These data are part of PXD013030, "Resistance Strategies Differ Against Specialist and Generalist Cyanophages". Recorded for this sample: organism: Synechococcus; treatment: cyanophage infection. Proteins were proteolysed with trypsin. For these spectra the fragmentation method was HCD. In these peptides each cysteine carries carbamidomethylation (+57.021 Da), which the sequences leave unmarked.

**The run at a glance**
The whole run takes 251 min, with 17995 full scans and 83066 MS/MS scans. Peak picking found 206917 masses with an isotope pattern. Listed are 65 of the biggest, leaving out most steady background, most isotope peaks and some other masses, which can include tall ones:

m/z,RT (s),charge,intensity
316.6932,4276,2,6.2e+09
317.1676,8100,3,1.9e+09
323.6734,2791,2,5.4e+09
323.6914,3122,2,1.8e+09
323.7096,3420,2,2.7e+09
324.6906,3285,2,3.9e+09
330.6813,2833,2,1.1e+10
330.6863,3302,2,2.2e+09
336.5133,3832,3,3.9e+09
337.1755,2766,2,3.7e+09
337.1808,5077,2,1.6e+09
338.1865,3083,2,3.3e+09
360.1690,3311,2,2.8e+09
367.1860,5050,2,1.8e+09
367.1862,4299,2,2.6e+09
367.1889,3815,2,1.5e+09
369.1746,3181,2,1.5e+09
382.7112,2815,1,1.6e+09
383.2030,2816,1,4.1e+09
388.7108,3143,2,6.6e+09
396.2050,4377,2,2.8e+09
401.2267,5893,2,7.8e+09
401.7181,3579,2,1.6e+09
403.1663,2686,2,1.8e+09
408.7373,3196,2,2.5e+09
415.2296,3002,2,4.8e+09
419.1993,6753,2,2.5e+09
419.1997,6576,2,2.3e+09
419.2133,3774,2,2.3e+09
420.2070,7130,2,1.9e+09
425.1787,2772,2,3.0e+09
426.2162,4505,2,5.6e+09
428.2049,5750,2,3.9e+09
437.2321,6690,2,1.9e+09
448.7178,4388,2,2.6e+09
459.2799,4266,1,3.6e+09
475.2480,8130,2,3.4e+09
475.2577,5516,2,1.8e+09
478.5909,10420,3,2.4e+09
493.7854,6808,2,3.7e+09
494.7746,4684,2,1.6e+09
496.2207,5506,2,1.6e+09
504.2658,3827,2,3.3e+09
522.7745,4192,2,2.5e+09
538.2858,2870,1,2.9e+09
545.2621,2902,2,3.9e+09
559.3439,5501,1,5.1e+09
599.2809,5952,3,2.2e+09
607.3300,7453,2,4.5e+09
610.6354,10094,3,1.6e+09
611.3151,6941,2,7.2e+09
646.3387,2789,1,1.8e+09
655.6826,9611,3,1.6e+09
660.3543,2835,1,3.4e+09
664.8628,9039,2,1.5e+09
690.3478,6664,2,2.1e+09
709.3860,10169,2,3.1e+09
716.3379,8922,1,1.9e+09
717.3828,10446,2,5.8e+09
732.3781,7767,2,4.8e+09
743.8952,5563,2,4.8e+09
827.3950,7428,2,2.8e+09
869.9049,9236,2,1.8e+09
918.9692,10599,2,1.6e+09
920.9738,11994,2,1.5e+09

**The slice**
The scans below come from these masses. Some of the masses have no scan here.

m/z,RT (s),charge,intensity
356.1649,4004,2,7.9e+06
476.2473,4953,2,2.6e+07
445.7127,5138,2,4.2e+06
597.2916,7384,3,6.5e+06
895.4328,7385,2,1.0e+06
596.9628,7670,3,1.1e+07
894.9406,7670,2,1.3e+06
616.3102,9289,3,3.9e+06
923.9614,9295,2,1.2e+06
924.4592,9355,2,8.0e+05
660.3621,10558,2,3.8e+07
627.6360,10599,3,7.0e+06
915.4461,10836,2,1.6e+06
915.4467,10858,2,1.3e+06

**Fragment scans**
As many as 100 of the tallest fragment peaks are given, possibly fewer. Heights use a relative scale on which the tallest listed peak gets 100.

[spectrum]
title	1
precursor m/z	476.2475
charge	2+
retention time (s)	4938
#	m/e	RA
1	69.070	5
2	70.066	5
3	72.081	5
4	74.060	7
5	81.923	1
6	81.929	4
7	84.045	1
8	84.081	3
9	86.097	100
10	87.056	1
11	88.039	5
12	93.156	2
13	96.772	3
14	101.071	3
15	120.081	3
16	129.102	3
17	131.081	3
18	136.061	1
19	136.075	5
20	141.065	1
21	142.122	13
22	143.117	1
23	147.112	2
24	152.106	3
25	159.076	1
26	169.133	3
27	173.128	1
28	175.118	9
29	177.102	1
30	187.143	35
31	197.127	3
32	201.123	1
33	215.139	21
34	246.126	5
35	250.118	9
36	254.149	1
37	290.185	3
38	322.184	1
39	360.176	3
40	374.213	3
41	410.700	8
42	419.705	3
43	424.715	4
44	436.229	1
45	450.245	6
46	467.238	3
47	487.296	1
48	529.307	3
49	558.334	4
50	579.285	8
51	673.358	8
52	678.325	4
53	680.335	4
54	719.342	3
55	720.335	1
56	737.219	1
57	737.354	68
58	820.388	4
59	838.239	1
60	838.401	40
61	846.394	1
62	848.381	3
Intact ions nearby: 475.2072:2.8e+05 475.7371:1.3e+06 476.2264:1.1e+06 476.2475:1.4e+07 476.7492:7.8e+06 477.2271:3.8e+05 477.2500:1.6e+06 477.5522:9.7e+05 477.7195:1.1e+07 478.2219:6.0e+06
Peptide: ITGTEQFR
Match confidence: 99%
Could also be: nothing close
Ion assignments:
74.060 → immonium T
84.045 → immonium E-H2O
86.097 → immonium L/I
101.071 → immonium Q
120.081 → immonium F
131.081 → internal-TG-CO
141.065 → internal-TG-H2O
159.076 → internal-TG
175.118 → y1
187.143 → a2
197.127 → b2-H2O
215.139 → b2
254.149 → b3-H2O
322.184 → y2
360.176 → y6-H2O++
410.700 → y7-H2O++
419.705 → y7++
450.245 → y3
467.238 → prec-H2O++
579.285 → y4
680.335 → y5
719.342 → y6-H2O
720.335 → y6-NH3
737.354 → y6
820.388 → y7-H2O
838.401 → y7

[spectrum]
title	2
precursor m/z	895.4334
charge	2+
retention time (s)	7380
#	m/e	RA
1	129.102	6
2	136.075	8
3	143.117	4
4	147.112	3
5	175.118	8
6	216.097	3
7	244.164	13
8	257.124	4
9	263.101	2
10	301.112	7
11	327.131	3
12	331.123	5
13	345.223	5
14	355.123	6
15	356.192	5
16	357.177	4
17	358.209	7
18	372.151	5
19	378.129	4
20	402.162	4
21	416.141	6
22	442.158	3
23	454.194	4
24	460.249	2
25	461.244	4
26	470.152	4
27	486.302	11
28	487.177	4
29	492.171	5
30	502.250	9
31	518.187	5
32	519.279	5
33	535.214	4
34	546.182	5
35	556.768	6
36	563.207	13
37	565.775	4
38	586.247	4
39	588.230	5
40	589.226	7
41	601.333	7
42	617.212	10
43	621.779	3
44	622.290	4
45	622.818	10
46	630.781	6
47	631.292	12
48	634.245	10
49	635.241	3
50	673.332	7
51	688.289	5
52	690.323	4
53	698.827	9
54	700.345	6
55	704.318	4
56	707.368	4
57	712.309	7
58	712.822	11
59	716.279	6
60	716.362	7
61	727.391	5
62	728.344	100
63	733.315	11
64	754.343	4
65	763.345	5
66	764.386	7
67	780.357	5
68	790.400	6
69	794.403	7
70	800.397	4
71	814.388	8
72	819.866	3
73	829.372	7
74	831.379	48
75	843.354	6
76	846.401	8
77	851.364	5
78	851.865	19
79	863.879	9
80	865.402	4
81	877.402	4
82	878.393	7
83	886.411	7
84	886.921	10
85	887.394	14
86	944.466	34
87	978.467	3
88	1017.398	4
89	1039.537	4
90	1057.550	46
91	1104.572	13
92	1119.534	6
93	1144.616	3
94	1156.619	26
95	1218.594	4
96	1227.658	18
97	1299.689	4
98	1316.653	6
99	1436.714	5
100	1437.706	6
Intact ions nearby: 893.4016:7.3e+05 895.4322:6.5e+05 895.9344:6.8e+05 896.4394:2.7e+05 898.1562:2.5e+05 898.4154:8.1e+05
Peptide: FDDNAAVIIN[Deamidated]DDKNPK
Match confidence: 99%
Could also be: nothing close
Ion assignments:
129.102 → y1-H2O
147.112 → y1
244.164 → y2
257.124 → internal-NAA
263.101 → b2
301.112 → internal-DNA
356.192 → internal-NAAV
358.209 → y3
372.151 → internal-DNAA
378.129 → b3
416.141 → internal-DDNA
486.302 → y4
492.171 → b4
535.214 → a5
546.182 → b5-NH3
563.207 → b5
601.333 → y5
617.212 → b6-NH3
634.245 → b6
716.279 → b7-NH3
716.362 → y6
733.315 → b7
764.386 → y14++
829.372 → b8-NH3
831.379 → y7
846.401 → b8
886.921 → prec-NH3++
944.466 → y8
1039.537 → y9-H2O
1057.550 → y9
1156.619 → y10
1227.658 → y11

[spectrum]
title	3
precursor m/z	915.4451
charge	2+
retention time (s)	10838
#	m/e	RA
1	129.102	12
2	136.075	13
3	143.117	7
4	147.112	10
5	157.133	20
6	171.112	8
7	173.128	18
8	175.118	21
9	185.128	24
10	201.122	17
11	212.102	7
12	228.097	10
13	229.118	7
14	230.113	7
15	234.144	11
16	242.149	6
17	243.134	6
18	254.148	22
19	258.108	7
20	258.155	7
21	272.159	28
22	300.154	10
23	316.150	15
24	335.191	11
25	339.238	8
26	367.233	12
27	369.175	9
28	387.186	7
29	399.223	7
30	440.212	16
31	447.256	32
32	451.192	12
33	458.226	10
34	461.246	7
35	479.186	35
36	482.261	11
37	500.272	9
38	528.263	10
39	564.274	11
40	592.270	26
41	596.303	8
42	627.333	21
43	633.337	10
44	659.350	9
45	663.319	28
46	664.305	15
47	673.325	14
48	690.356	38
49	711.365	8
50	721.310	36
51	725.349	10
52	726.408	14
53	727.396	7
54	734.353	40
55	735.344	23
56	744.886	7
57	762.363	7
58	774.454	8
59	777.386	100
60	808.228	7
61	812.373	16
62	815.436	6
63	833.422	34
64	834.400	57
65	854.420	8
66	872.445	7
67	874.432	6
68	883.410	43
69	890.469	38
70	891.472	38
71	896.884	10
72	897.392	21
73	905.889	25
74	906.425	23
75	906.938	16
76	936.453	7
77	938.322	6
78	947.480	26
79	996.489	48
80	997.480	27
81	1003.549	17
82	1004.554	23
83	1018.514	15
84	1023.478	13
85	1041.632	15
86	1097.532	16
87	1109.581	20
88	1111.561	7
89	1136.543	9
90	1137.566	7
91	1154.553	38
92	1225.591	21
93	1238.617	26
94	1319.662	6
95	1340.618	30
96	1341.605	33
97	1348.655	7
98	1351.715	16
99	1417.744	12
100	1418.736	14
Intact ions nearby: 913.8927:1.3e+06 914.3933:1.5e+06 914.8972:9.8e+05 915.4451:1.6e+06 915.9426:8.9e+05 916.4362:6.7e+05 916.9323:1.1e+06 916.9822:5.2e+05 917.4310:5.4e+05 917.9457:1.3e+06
Peptide: [Gln->pyro-Glu]-QETHLELIASENFTSK
Match confidence: 99%
Could also be: nothing close
Ion assignments:
129.102 → y1-H2O
147.112 → y1
234.144 → y2
254.148 → internal-IAS-H2O
272.159 → internal-IAS
335.191 → y3
451.192 → a4
479.186 → b4
482.261 → y4
564.274 → a5
592.270 → b5
596.303 → y5
721.310 → b6
725.349 → y6
744.886 → y13++
812.373 → y7
834.400 → b7
883.410 → y8
906.938 → prec-NH3++
947.480 → b8
996.489 → y9
1018.514 → b9
1109.581 → y10
1238.617 → y11
1348.655 → b12
1351.715 → y12

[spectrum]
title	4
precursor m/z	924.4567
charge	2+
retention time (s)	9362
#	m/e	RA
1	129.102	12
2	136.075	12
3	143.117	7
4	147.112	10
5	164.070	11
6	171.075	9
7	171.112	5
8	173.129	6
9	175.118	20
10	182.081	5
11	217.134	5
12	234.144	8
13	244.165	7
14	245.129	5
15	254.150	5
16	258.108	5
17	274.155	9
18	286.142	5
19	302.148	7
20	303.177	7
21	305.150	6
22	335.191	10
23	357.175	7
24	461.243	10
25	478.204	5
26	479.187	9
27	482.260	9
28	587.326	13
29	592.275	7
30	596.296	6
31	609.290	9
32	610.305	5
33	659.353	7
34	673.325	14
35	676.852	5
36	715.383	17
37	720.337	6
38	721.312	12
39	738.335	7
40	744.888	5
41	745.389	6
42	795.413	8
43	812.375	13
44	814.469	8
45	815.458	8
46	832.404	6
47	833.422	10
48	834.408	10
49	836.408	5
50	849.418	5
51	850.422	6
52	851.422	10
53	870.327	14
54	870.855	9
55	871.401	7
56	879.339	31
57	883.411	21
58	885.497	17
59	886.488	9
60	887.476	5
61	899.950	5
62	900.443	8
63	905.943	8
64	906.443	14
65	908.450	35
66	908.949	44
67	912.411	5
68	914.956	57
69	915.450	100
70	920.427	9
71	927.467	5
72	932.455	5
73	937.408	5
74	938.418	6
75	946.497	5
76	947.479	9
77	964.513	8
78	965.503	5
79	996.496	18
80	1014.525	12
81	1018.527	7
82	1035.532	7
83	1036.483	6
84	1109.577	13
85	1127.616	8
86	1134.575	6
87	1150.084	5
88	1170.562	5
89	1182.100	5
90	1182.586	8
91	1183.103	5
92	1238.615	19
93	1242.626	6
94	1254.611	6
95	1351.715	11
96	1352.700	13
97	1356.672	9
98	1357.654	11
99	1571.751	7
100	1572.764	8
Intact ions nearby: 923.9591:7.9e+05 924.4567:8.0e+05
Peptide: QETHLELIASENFTSK at M+1
Match confidence: 90%
Could also be: nothing close
Ion assignments:
129.102 → y1-H2O
147.112 → y1
234.144 → y2
258.108 → b2
335.191 → y3
478.204 → b4-H2O
479.187 → b4-NH3
482.260 → y4
592.275 → b5-NH3
596.296 → y5
609.290 → b5
720.337 → b6-H2O
721.312 → b6-NH3
738.335 → b6
744.888 → y13++
745.389 → y13++ isotope
795.413 → y14++
812.375 → y7
833.422 → b7-H2O
834.408 → b7-NH3
851.422 → b7
883.411 → y8
914.956 → prec-H2O++
915.450 → prec-NH3++
946.497 → b8-H2O
947.479 → b8-NH3
964.513 → b8
996.496 → y9
1018.527 → b9-NH3
1035.532 → b9
1109.577 → y10
1238.615 → y11
1351.715 → y12
1572.764 → y14-NH3

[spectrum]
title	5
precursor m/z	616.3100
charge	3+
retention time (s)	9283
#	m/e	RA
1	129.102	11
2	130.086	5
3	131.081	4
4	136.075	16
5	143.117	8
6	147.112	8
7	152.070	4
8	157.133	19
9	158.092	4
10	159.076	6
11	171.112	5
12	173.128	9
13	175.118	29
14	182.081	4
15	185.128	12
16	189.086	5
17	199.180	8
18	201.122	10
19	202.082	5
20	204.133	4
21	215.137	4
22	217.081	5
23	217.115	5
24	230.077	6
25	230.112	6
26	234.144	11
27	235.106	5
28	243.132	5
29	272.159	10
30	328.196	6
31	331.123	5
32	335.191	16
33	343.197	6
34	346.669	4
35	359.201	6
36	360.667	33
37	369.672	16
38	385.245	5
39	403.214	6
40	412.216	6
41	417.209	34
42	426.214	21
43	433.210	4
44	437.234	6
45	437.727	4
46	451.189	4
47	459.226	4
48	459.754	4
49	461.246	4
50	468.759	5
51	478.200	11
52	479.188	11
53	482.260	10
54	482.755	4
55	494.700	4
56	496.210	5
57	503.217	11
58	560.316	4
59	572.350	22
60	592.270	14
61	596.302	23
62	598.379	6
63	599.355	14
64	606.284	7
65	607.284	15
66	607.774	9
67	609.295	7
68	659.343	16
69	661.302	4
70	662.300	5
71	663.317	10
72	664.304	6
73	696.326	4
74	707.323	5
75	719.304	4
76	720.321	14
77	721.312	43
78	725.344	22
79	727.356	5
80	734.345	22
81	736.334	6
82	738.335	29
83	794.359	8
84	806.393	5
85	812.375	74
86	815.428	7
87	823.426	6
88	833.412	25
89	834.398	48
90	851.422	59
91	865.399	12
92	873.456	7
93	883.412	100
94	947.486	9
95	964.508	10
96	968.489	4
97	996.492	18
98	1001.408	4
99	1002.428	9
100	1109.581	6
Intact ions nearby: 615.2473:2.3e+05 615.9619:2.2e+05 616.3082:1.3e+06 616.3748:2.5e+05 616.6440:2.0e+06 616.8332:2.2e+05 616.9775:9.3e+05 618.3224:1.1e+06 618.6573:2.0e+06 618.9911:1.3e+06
Compared with scan 3, this peptide measures about 17.03 Da heavier. Recurring here: that scan's y3, y4, y5, y6, y7, y8, y9 and y10. Moved by the same mass: scan 3's b4 to 496.210, b5 to 609.295, b6 to 738.335, b7 to 851.422, b8 to 964.508.
Peptide: QETHLELIASENFTSK
Match confidence: 99%
Could also be: nothing close
Ion assignments:
129.102 → y1-H2O
130.086 → y1-NH3
131.081 → internal-AS-CO
147.112 → y1
157.133 → internal-IA-CO
159.076 → internal-AS
185.128 → internal-IA
189.086 → internal-TS
215.137 → internal-LE-CO
217.081 → internal-SE
217.115 → y2-NH3
230.112 → a2
234.144 → y2
243.132 → internal-LE
272.159 → internal-IAS
331.123 → internal-SEN
335.191 → y3
360.667 → b6-H2O++
369.672 → b6++
385.245 → internal-LIAS
417.209 → b7-H2O++
426.214 → b7++
433.210 → y8-H2O++
478.200 → b4-H2O
479.188 → b4-NH3
482.260 → y4
482.755 → b8++
496.210 → b4
592.270 → b5-NH3
596.302 → y5
609.295 → b5
720.321 → b6-H2O
721.312 → b6-NH3
725.344 → y6
738.335 → b6
794.359 → y7-H2O
812.375 → y7
823.426 → a7
833.412 → b7-H2O
834.398 → b7-NH3
851.422 → b7
865.399 → y8-H2O
883.412 → y8
947.486 → b8-NH3
964.508 → b8
996.492 → y9
1109.581 → y10

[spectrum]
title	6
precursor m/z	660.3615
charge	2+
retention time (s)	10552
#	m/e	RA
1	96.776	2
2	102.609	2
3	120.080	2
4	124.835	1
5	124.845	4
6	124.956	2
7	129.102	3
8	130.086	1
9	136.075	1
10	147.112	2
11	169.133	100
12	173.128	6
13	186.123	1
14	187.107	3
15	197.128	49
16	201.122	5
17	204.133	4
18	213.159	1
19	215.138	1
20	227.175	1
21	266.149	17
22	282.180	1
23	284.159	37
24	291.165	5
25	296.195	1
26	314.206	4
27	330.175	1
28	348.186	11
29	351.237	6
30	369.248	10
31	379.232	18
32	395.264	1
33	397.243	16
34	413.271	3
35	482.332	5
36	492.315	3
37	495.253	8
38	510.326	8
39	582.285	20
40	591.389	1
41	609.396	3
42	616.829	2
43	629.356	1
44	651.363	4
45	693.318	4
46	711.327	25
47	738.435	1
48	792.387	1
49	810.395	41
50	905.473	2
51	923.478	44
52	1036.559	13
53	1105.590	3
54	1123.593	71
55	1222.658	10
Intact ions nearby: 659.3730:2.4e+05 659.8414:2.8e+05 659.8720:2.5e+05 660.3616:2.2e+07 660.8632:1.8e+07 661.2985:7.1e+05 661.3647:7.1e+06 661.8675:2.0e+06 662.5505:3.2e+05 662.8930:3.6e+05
Peptide: PVSILVESFGSGK
Match confidence: 99%
Could also be: nothing close
Ion assignments:
120.080 → immonium F
129.102 → y1-H2O
130.086 → y1-NH3
147.112 → y1
169.133 → a2
173.128 → internal-SI-CO
186.123 → y2-H2O
187.107 → y2-NH3
197.128 → b2
201.122 → internal-SI
204.133 → y2
213.159 → internal-LV
227.175 → internal-IL
266.149 → b3-H2O
284.159 → b3
291.165 → y3
296.195 → internal-SIL-H2O
314.206 → internal-SIL
330.175 → y4-H2O
348.186 → y4
369.248 → a4
379.232 → b4-H2O
397.243 → b4
413.271 → internal-VSIL
482.332 → a5
492.315 → b5-H2O
495.253 → y5
510.326 → b5
582.285 → y6
591.389 → b6-H2O
609.396 → b6
693.318 → y7-H2O
711.327 → y7
738.435 → b7
792.387 → y8-H2O
810.395 → y8
905.473 → y9-H2O
923.478 → y9
1036.559 → y10
1105.590 → y11-H2O
1123.593 → y11
1222.658 → y12

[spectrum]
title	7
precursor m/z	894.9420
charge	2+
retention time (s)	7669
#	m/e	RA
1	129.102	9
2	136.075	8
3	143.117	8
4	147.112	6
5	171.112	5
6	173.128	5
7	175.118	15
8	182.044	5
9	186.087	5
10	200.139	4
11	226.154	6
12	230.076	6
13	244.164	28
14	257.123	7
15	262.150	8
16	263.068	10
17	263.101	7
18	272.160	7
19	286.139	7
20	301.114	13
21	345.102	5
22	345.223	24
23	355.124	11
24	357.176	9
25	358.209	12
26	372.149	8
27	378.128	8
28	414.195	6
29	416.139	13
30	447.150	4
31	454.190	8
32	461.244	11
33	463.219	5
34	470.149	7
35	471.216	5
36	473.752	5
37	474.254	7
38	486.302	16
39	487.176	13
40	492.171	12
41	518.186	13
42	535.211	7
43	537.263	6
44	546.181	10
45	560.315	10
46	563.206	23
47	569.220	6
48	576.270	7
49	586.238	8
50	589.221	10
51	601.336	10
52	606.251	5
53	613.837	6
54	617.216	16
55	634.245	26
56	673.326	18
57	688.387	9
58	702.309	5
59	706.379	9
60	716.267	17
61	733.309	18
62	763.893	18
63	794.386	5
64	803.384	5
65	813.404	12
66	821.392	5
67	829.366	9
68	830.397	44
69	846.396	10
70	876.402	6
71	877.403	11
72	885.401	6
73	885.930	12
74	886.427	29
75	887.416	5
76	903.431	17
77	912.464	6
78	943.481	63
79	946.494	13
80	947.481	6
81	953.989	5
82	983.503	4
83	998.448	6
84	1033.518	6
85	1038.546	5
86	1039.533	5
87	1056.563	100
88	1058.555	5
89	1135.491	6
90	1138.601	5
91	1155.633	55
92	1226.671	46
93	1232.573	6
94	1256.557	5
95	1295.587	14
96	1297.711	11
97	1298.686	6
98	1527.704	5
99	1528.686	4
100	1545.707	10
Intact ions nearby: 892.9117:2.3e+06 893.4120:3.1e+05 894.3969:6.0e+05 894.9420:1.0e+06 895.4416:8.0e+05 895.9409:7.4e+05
Relative to scan 2, the neutral mass is about 0.98 Da lighter. The peaks in common include that scan's b5, b6, b7, b8, y1, y2, y3 and y4. Moved by the same mass: scan 2's y7 to 830.397, y8 to 943.481, y9 to 1056.563, y10 to 1155.633, y11 to 1226.671.
Peptide: FDDNAAVIINDDKNPK
Match confidence: 99%
Could also be: nothing close
Ion assignments:
129.102 → y1-H2O
143.117 → internal-AV-CO
147.112 → y1
171.112 → internal-AV
186.087 → internal-NA
226.154 → y2-H2O
230.076 → internal-DN
244.164 → y2
257.123 → internal-NAA
263.101 → b2
301.114 → internal-DNA
345.102 → internal-DDN
358.209 → y3
372.149 → internal-DNAA
378.128 → b3
416.139 → internal-DDNA
486.302 → y4
492.171 → b4
535.211 → a5
546.181 → b5-NH3
563.206 → b5
606.251 → a6
613.837 → y11++
617.216 → b6-NH3
634.245 → b6
706.379 → y13++
733.309 → b7
763.893 → y14++
829.366 → b8-NH3
830.397 → y7
846.396 → b8
885.930 → prec-H2O++
886.427 → prec-NH3++
943.481 → y8
1038.546 → y9-H2O
1039.533 → y9-NH3
1056.563 → y9
1138.601 → y10-NH3
1155.633 → y10
1226.671 → y11
1297.711 → y12
1527.704 → b14-H2O
1528.686 → b14-NH3
1545.707 → b14

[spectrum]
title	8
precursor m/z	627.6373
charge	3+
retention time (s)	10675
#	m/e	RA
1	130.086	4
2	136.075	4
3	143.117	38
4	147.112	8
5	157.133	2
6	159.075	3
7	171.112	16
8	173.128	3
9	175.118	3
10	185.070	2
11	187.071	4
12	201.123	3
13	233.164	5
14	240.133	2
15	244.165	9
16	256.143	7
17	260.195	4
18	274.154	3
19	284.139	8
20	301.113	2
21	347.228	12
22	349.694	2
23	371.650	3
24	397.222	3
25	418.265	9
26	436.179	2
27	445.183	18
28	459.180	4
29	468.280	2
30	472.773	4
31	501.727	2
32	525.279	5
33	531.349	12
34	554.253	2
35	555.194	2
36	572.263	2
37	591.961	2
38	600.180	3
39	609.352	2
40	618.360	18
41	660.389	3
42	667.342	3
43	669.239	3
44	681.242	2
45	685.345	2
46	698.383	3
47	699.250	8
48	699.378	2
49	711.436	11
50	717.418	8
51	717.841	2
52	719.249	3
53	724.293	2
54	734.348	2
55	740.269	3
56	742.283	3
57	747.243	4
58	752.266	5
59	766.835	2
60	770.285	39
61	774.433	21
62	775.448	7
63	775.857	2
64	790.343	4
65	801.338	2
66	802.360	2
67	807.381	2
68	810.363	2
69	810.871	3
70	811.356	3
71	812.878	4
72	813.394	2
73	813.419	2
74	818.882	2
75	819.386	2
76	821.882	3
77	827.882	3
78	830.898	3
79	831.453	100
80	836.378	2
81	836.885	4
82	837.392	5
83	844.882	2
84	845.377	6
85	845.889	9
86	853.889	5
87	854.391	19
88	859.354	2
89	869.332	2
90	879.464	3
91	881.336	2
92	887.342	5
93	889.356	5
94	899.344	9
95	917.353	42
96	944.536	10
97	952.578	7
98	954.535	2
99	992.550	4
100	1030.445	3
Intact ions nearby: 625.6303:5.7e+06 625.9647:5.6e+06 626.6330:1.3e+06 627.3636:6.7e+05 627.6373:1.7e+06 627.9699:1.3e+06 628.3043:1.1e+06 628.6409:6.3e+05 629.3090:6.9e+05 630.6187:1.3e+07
Peptide: no peptide assigned

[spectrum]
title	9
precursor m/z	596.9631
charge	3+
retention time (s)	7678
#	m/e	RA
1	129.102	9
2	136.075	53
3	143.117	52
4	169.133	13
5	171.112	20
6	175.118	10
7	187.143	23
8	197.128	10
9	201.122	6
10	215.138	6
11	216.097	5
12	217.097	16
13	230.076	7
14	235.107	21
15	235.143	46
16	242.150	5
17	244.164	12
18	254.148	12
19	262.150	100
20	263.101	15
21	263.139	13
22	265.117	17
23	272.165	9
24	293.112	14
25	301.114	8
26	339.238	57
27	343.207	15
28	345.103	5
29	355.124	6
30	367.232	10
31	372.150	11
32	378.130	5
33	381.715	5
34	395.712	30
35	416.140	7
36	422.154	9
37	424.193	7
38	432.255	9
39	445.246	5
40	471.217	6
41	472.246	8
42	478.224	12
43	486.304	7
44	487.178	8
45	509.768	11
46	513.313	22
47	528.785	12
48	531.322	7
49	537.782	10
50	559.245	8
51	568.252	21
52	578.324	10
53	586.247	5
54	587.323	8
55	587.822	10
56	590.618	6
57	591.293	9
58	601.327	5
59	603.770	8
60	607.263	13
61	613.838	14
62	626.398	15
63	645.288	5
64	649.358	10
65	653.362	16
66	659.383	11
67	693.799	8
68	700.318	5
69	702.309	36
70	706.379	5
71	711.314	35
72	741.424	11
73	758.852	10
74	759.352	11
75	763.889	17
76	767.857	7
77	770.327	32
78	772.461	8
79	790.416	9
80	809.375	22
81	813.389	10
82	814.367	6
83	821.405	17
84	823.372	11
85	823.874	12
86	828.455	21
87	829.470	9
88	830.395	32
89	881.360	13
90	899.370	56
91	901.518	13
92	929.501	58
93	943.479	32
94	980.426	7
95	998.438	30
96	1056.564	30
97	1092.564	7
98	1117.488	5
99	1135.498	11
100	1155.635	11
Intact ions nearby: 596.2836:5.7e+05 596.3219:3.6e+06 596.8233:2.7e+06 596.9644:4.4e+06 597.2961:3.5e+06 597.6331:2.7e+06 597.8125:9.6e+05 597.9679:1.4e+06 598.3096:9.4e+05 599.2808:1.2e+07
The same neutral mass as scan 7, in a different charge state and at about the same time. Recurring here: scan 7's y4, y7, y8, y9, y10, y11++, y13++ and y14++.
Peptide: FDDNAAVIINDDKNPK
Match confidence: 99%
Could also be: nothing close
Ion assignments:
129.102 → y1-H2O
235.107 → a2
235.143 → y4-NH3++
242.150 → internal-AAV
244.164 → y2
263.101 → b2
301.114 → internal-DNA
345.103 → internal-DDN
372.150 → internal-DNAA
378.130 → b3
416.140 → internal-DDNA
472.246 → y8++
486.304 → y4
528.785 → y9++
578.324 → y10++
591.293 → prec-NH3+++
601.327 → y5
613.838 → y11++
649.358 → y12++
706.379 → y13++
763.889 → y14++
821.405 → y15++
830.395 → y7
943.479 → y8
1056.564 → y9
1155.635 → y10

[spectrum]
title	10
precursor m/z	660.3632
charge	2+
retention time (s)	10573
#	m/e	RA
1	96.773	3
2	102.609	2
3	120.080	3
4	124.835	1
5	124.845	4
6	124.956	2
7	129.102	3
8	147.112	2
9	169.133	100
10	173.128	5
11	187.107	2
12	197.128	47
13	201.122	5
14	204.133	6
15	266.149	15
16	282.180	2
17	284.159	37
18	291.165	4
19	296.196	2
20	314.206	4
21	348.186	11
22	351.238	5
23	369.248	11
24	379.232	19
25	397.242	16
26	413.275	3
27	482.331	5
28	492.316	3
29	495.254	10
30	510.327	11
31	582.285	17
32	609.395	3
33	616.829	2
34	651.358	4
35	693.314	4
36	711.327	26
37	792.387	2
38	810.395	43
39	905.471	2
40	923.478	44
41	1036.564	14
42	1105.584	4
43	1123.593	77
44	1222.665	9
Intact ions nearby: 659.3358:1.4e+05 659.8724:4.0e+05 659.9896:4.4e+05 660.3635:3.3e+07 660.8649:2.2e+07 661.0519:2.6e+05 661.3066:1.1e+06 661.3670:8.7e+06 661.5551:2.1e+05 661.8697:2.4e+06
Same precursor as scan 6 and at about the same time. The peaks in common include that scan's y5, y6, y7, y8, y9, y10, y11 and y12.
Peptide: PVSILVESFGSGK
Match confidence: 99%
Could also be: nothing close
Ion assignments:
120.080 → immonium F
129.102 → y1-H2O
147.112 → y1
169.133 → a2
173.128 → internal-SI-CO
187.107 → y2-NH3
197.128 → b2
201.122 → internal-SI
204.133 → y2
266.149 → b3-H2O
284.159 → b3
291.165 → y3
296.196 → internal-SIL-H2O
314.206 → internal-SIL
348.186 → y4
369.248 → a4
379.232 → b4-H2O
397.242 → b4
413.275 → internal-VSIL
482.331 → a5
492.316 → b5-H2O
495.254 → y5
510.327 → b5
582.285 → y6
609.395 → b6
651.358 → prec-H2O++
693.314 → y7-H2O
711.327 → y7
792.387 → y8-H2O
810.395 → y8
905.471 → y9-H2O
923.478 → y9
1036.564 → y10
1105.584 → y11-H2O
1123.593 → y11
1222.665 → y12

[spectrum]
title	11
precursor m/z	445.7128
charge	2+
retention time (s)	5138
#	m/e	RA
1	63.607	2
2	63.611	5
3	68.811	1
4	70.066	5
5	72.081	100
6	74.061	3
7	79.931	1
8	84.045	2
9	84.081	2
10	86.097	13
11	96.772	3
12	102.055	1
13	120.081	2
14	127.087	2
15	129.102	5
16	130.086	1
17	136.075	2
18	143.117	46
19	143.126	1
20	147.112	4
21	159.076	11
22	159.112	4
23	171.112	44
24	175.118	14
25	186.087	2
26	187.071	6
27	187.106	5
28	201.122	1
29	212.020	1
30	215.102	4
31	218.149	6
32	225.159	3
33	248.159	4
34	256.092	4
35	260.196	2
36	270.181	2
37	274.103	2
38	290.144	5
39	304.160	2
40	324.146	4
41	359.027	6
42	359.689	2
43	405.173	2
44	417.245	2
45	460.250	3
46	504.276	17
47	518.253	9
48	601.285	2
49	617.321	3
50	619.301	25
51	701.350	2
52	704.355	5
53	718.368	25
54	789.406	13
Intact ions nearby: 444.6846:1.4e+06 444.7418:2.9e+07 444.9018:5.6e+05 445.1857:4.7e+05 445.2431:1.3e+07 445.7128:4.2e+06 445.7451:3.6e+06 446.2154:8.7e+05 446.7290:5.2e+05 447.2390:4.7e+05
Peptide: DASVLDDR
Match confidence: 90%
Could also be: nothing close
Ion assignments:
72.081 → immonium V
86.097 → immonium L/I
159.076 → a2
175.118 → y1
187.071 → b2
256.092 → b3-H2O
274.103 → b3
290.144 → y2
405.173 → y3
518.253 → y4
601.285 → b6
617.321 → y5
704.355 → y6

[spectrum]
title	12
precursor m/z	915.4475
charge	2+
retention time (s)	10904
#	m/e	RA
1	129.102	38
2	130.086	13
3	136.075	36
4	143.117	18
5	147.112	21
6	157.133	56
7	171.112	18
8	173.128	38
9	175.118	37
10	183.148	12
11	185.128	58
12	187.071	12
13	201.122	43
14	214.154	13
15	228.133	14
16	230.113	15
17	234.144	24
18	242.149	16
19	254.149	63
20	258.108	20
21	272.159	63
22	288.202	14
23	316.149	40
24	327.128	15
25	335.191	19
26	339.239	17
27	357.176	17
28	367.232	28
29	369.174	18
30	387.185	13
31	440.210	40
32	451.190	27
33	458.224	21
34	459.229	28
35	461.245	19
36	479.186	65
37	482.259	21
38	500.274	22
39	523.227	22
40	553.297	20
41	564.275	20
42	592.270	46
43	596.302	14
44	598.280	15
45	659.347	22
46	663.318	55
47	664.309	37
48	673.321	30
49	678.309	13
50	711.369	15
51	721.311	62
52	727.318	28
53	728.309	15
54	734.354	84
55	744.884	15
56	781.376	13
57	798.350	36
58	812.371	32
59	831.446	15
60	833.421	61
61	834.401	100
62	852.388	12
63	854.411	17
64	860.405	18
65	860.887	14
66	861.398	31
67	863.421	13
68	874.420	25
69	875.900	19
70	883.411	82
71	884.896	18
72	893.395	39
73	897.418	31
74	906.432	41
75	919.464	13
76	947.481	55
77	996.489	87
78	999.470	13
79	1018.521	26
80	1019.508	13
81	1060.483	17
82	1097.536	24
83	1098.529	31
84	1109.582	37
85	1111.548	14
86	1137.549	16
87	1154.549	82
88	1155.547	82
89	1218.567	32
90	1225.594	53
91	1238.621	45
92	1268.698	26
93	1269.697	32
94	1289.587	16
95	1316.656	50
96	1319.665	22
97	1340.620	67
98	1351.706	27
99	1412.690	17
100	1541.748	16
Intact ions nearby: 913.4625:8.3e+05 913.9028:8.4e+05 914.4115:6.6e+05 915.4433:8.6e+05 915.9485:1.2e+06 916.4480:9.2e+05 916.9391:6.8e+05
The same precursor as scan 3. The peaks in common include scan 3's y5, y7, y8, y9, y10, y11, y12 and y13++.
Peptide: [Gln->pyro-Glu]-QETHLELIASENFTSK
Match confidence: 99%
Could also be: nothing close
Ion assignments:
129.102 → y1-H2O
130.086 → y1-NH3
147.112 → y1
234.144 → y2
254.149 → internal-IAS-H2O
272.159 → internal-IAS
335.191 → y3
451.190 → a4
479.186 → b4
482.259 → y4
564.275 → a5
592.270 → b5
596.302 → y5
721.311 → b6
744.884 → y13++
812.371 → y7
834.401 → b7
883.411 → y8
906.432 → prec-H2O++
947.481 → b8
996.489 → y9
1018.521 → b9
1109.582 → y10
1238.621 → y11
1351.706 → y12

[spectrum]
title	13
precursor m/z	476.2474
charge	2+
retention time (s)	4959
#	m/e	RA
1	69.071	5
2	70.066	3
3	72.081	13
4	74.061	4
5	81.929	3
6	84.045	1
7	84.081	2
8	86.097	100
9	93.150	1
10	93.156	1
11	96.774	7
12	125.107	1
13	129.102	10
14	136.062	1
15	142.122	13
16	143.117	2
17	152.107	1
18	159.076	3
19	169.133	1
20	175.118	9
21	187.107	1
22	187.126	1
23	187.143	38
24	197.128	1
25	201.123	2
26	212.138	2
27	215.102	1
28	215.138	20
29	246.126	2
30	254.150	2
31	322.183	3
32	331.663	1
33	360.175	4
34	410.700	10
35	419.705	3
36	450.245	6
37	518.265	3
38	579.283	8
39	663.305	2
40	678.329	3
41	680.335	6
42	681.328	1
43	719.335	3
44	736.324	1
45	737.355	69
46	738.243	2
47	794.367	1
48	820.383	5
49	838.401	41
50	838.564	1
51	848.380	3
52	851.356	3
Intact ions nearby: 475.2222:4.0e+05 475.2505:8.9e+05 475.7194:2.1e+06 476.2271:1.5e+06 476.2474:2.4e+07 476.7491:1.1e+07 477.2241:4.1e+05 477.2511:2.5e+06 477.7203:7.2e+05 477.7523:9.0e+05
The same precursor as scan 1 and at about the same time. Recurring here: scan 1's y1, y2, y3, y4, y5, y6, y7 and y7++.
Peptide: ITGTEQFR
Match confidence: 99%
Could also be: nothing close
Ion assignments:
74.061 → immonium T
84.045 → immonium E-H2O
86.097 → immonium L/I
159.076 → internal-TG
175.118 → y1
187.143 → a2
197.128 → b2-H2O
215.138 → b2
254.150 → b3-H2O
322.183 → y2
331.663 → y5-H2O++
360.175 → y6-H2O++
410.700 → y7-H2O++
419.705 → y7++
450.245 → y3
579.283 → y4
663.305 → y5-NH3
680.335 → y5
737.355 → y6
838.401 → y7

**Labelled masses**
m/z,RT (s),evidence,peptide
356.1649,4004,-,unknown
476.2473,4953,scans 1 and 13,ITGTEQFR
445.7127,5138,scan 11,DASVLDDR
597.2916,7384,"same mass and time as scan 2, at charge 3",FDDNAAVIIN[Deamidated]DDKNPK
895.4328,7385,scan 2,FDDNAAVIIN[Deamidated]DDKNPK
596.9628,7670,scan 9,FDDNAAVIINDDKNPK
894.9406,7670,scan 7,FDDNAAVIINDDKNPK
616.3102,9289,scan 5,QETHLELIASENFTSK
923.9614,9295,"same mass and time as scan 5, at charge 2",QETHLELIASENFTSK
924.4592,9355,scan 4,QETHLELIASENFTSK at M+1
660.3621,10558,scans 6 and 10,PVSILVESFGSGK
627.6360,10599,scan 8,unknown
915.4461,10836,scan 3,[Gln->pyro-Glu]-QETHLELIASENFTSK
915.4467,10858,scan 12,[Gln->pyro-Glu]-QETHLELIASENFTSK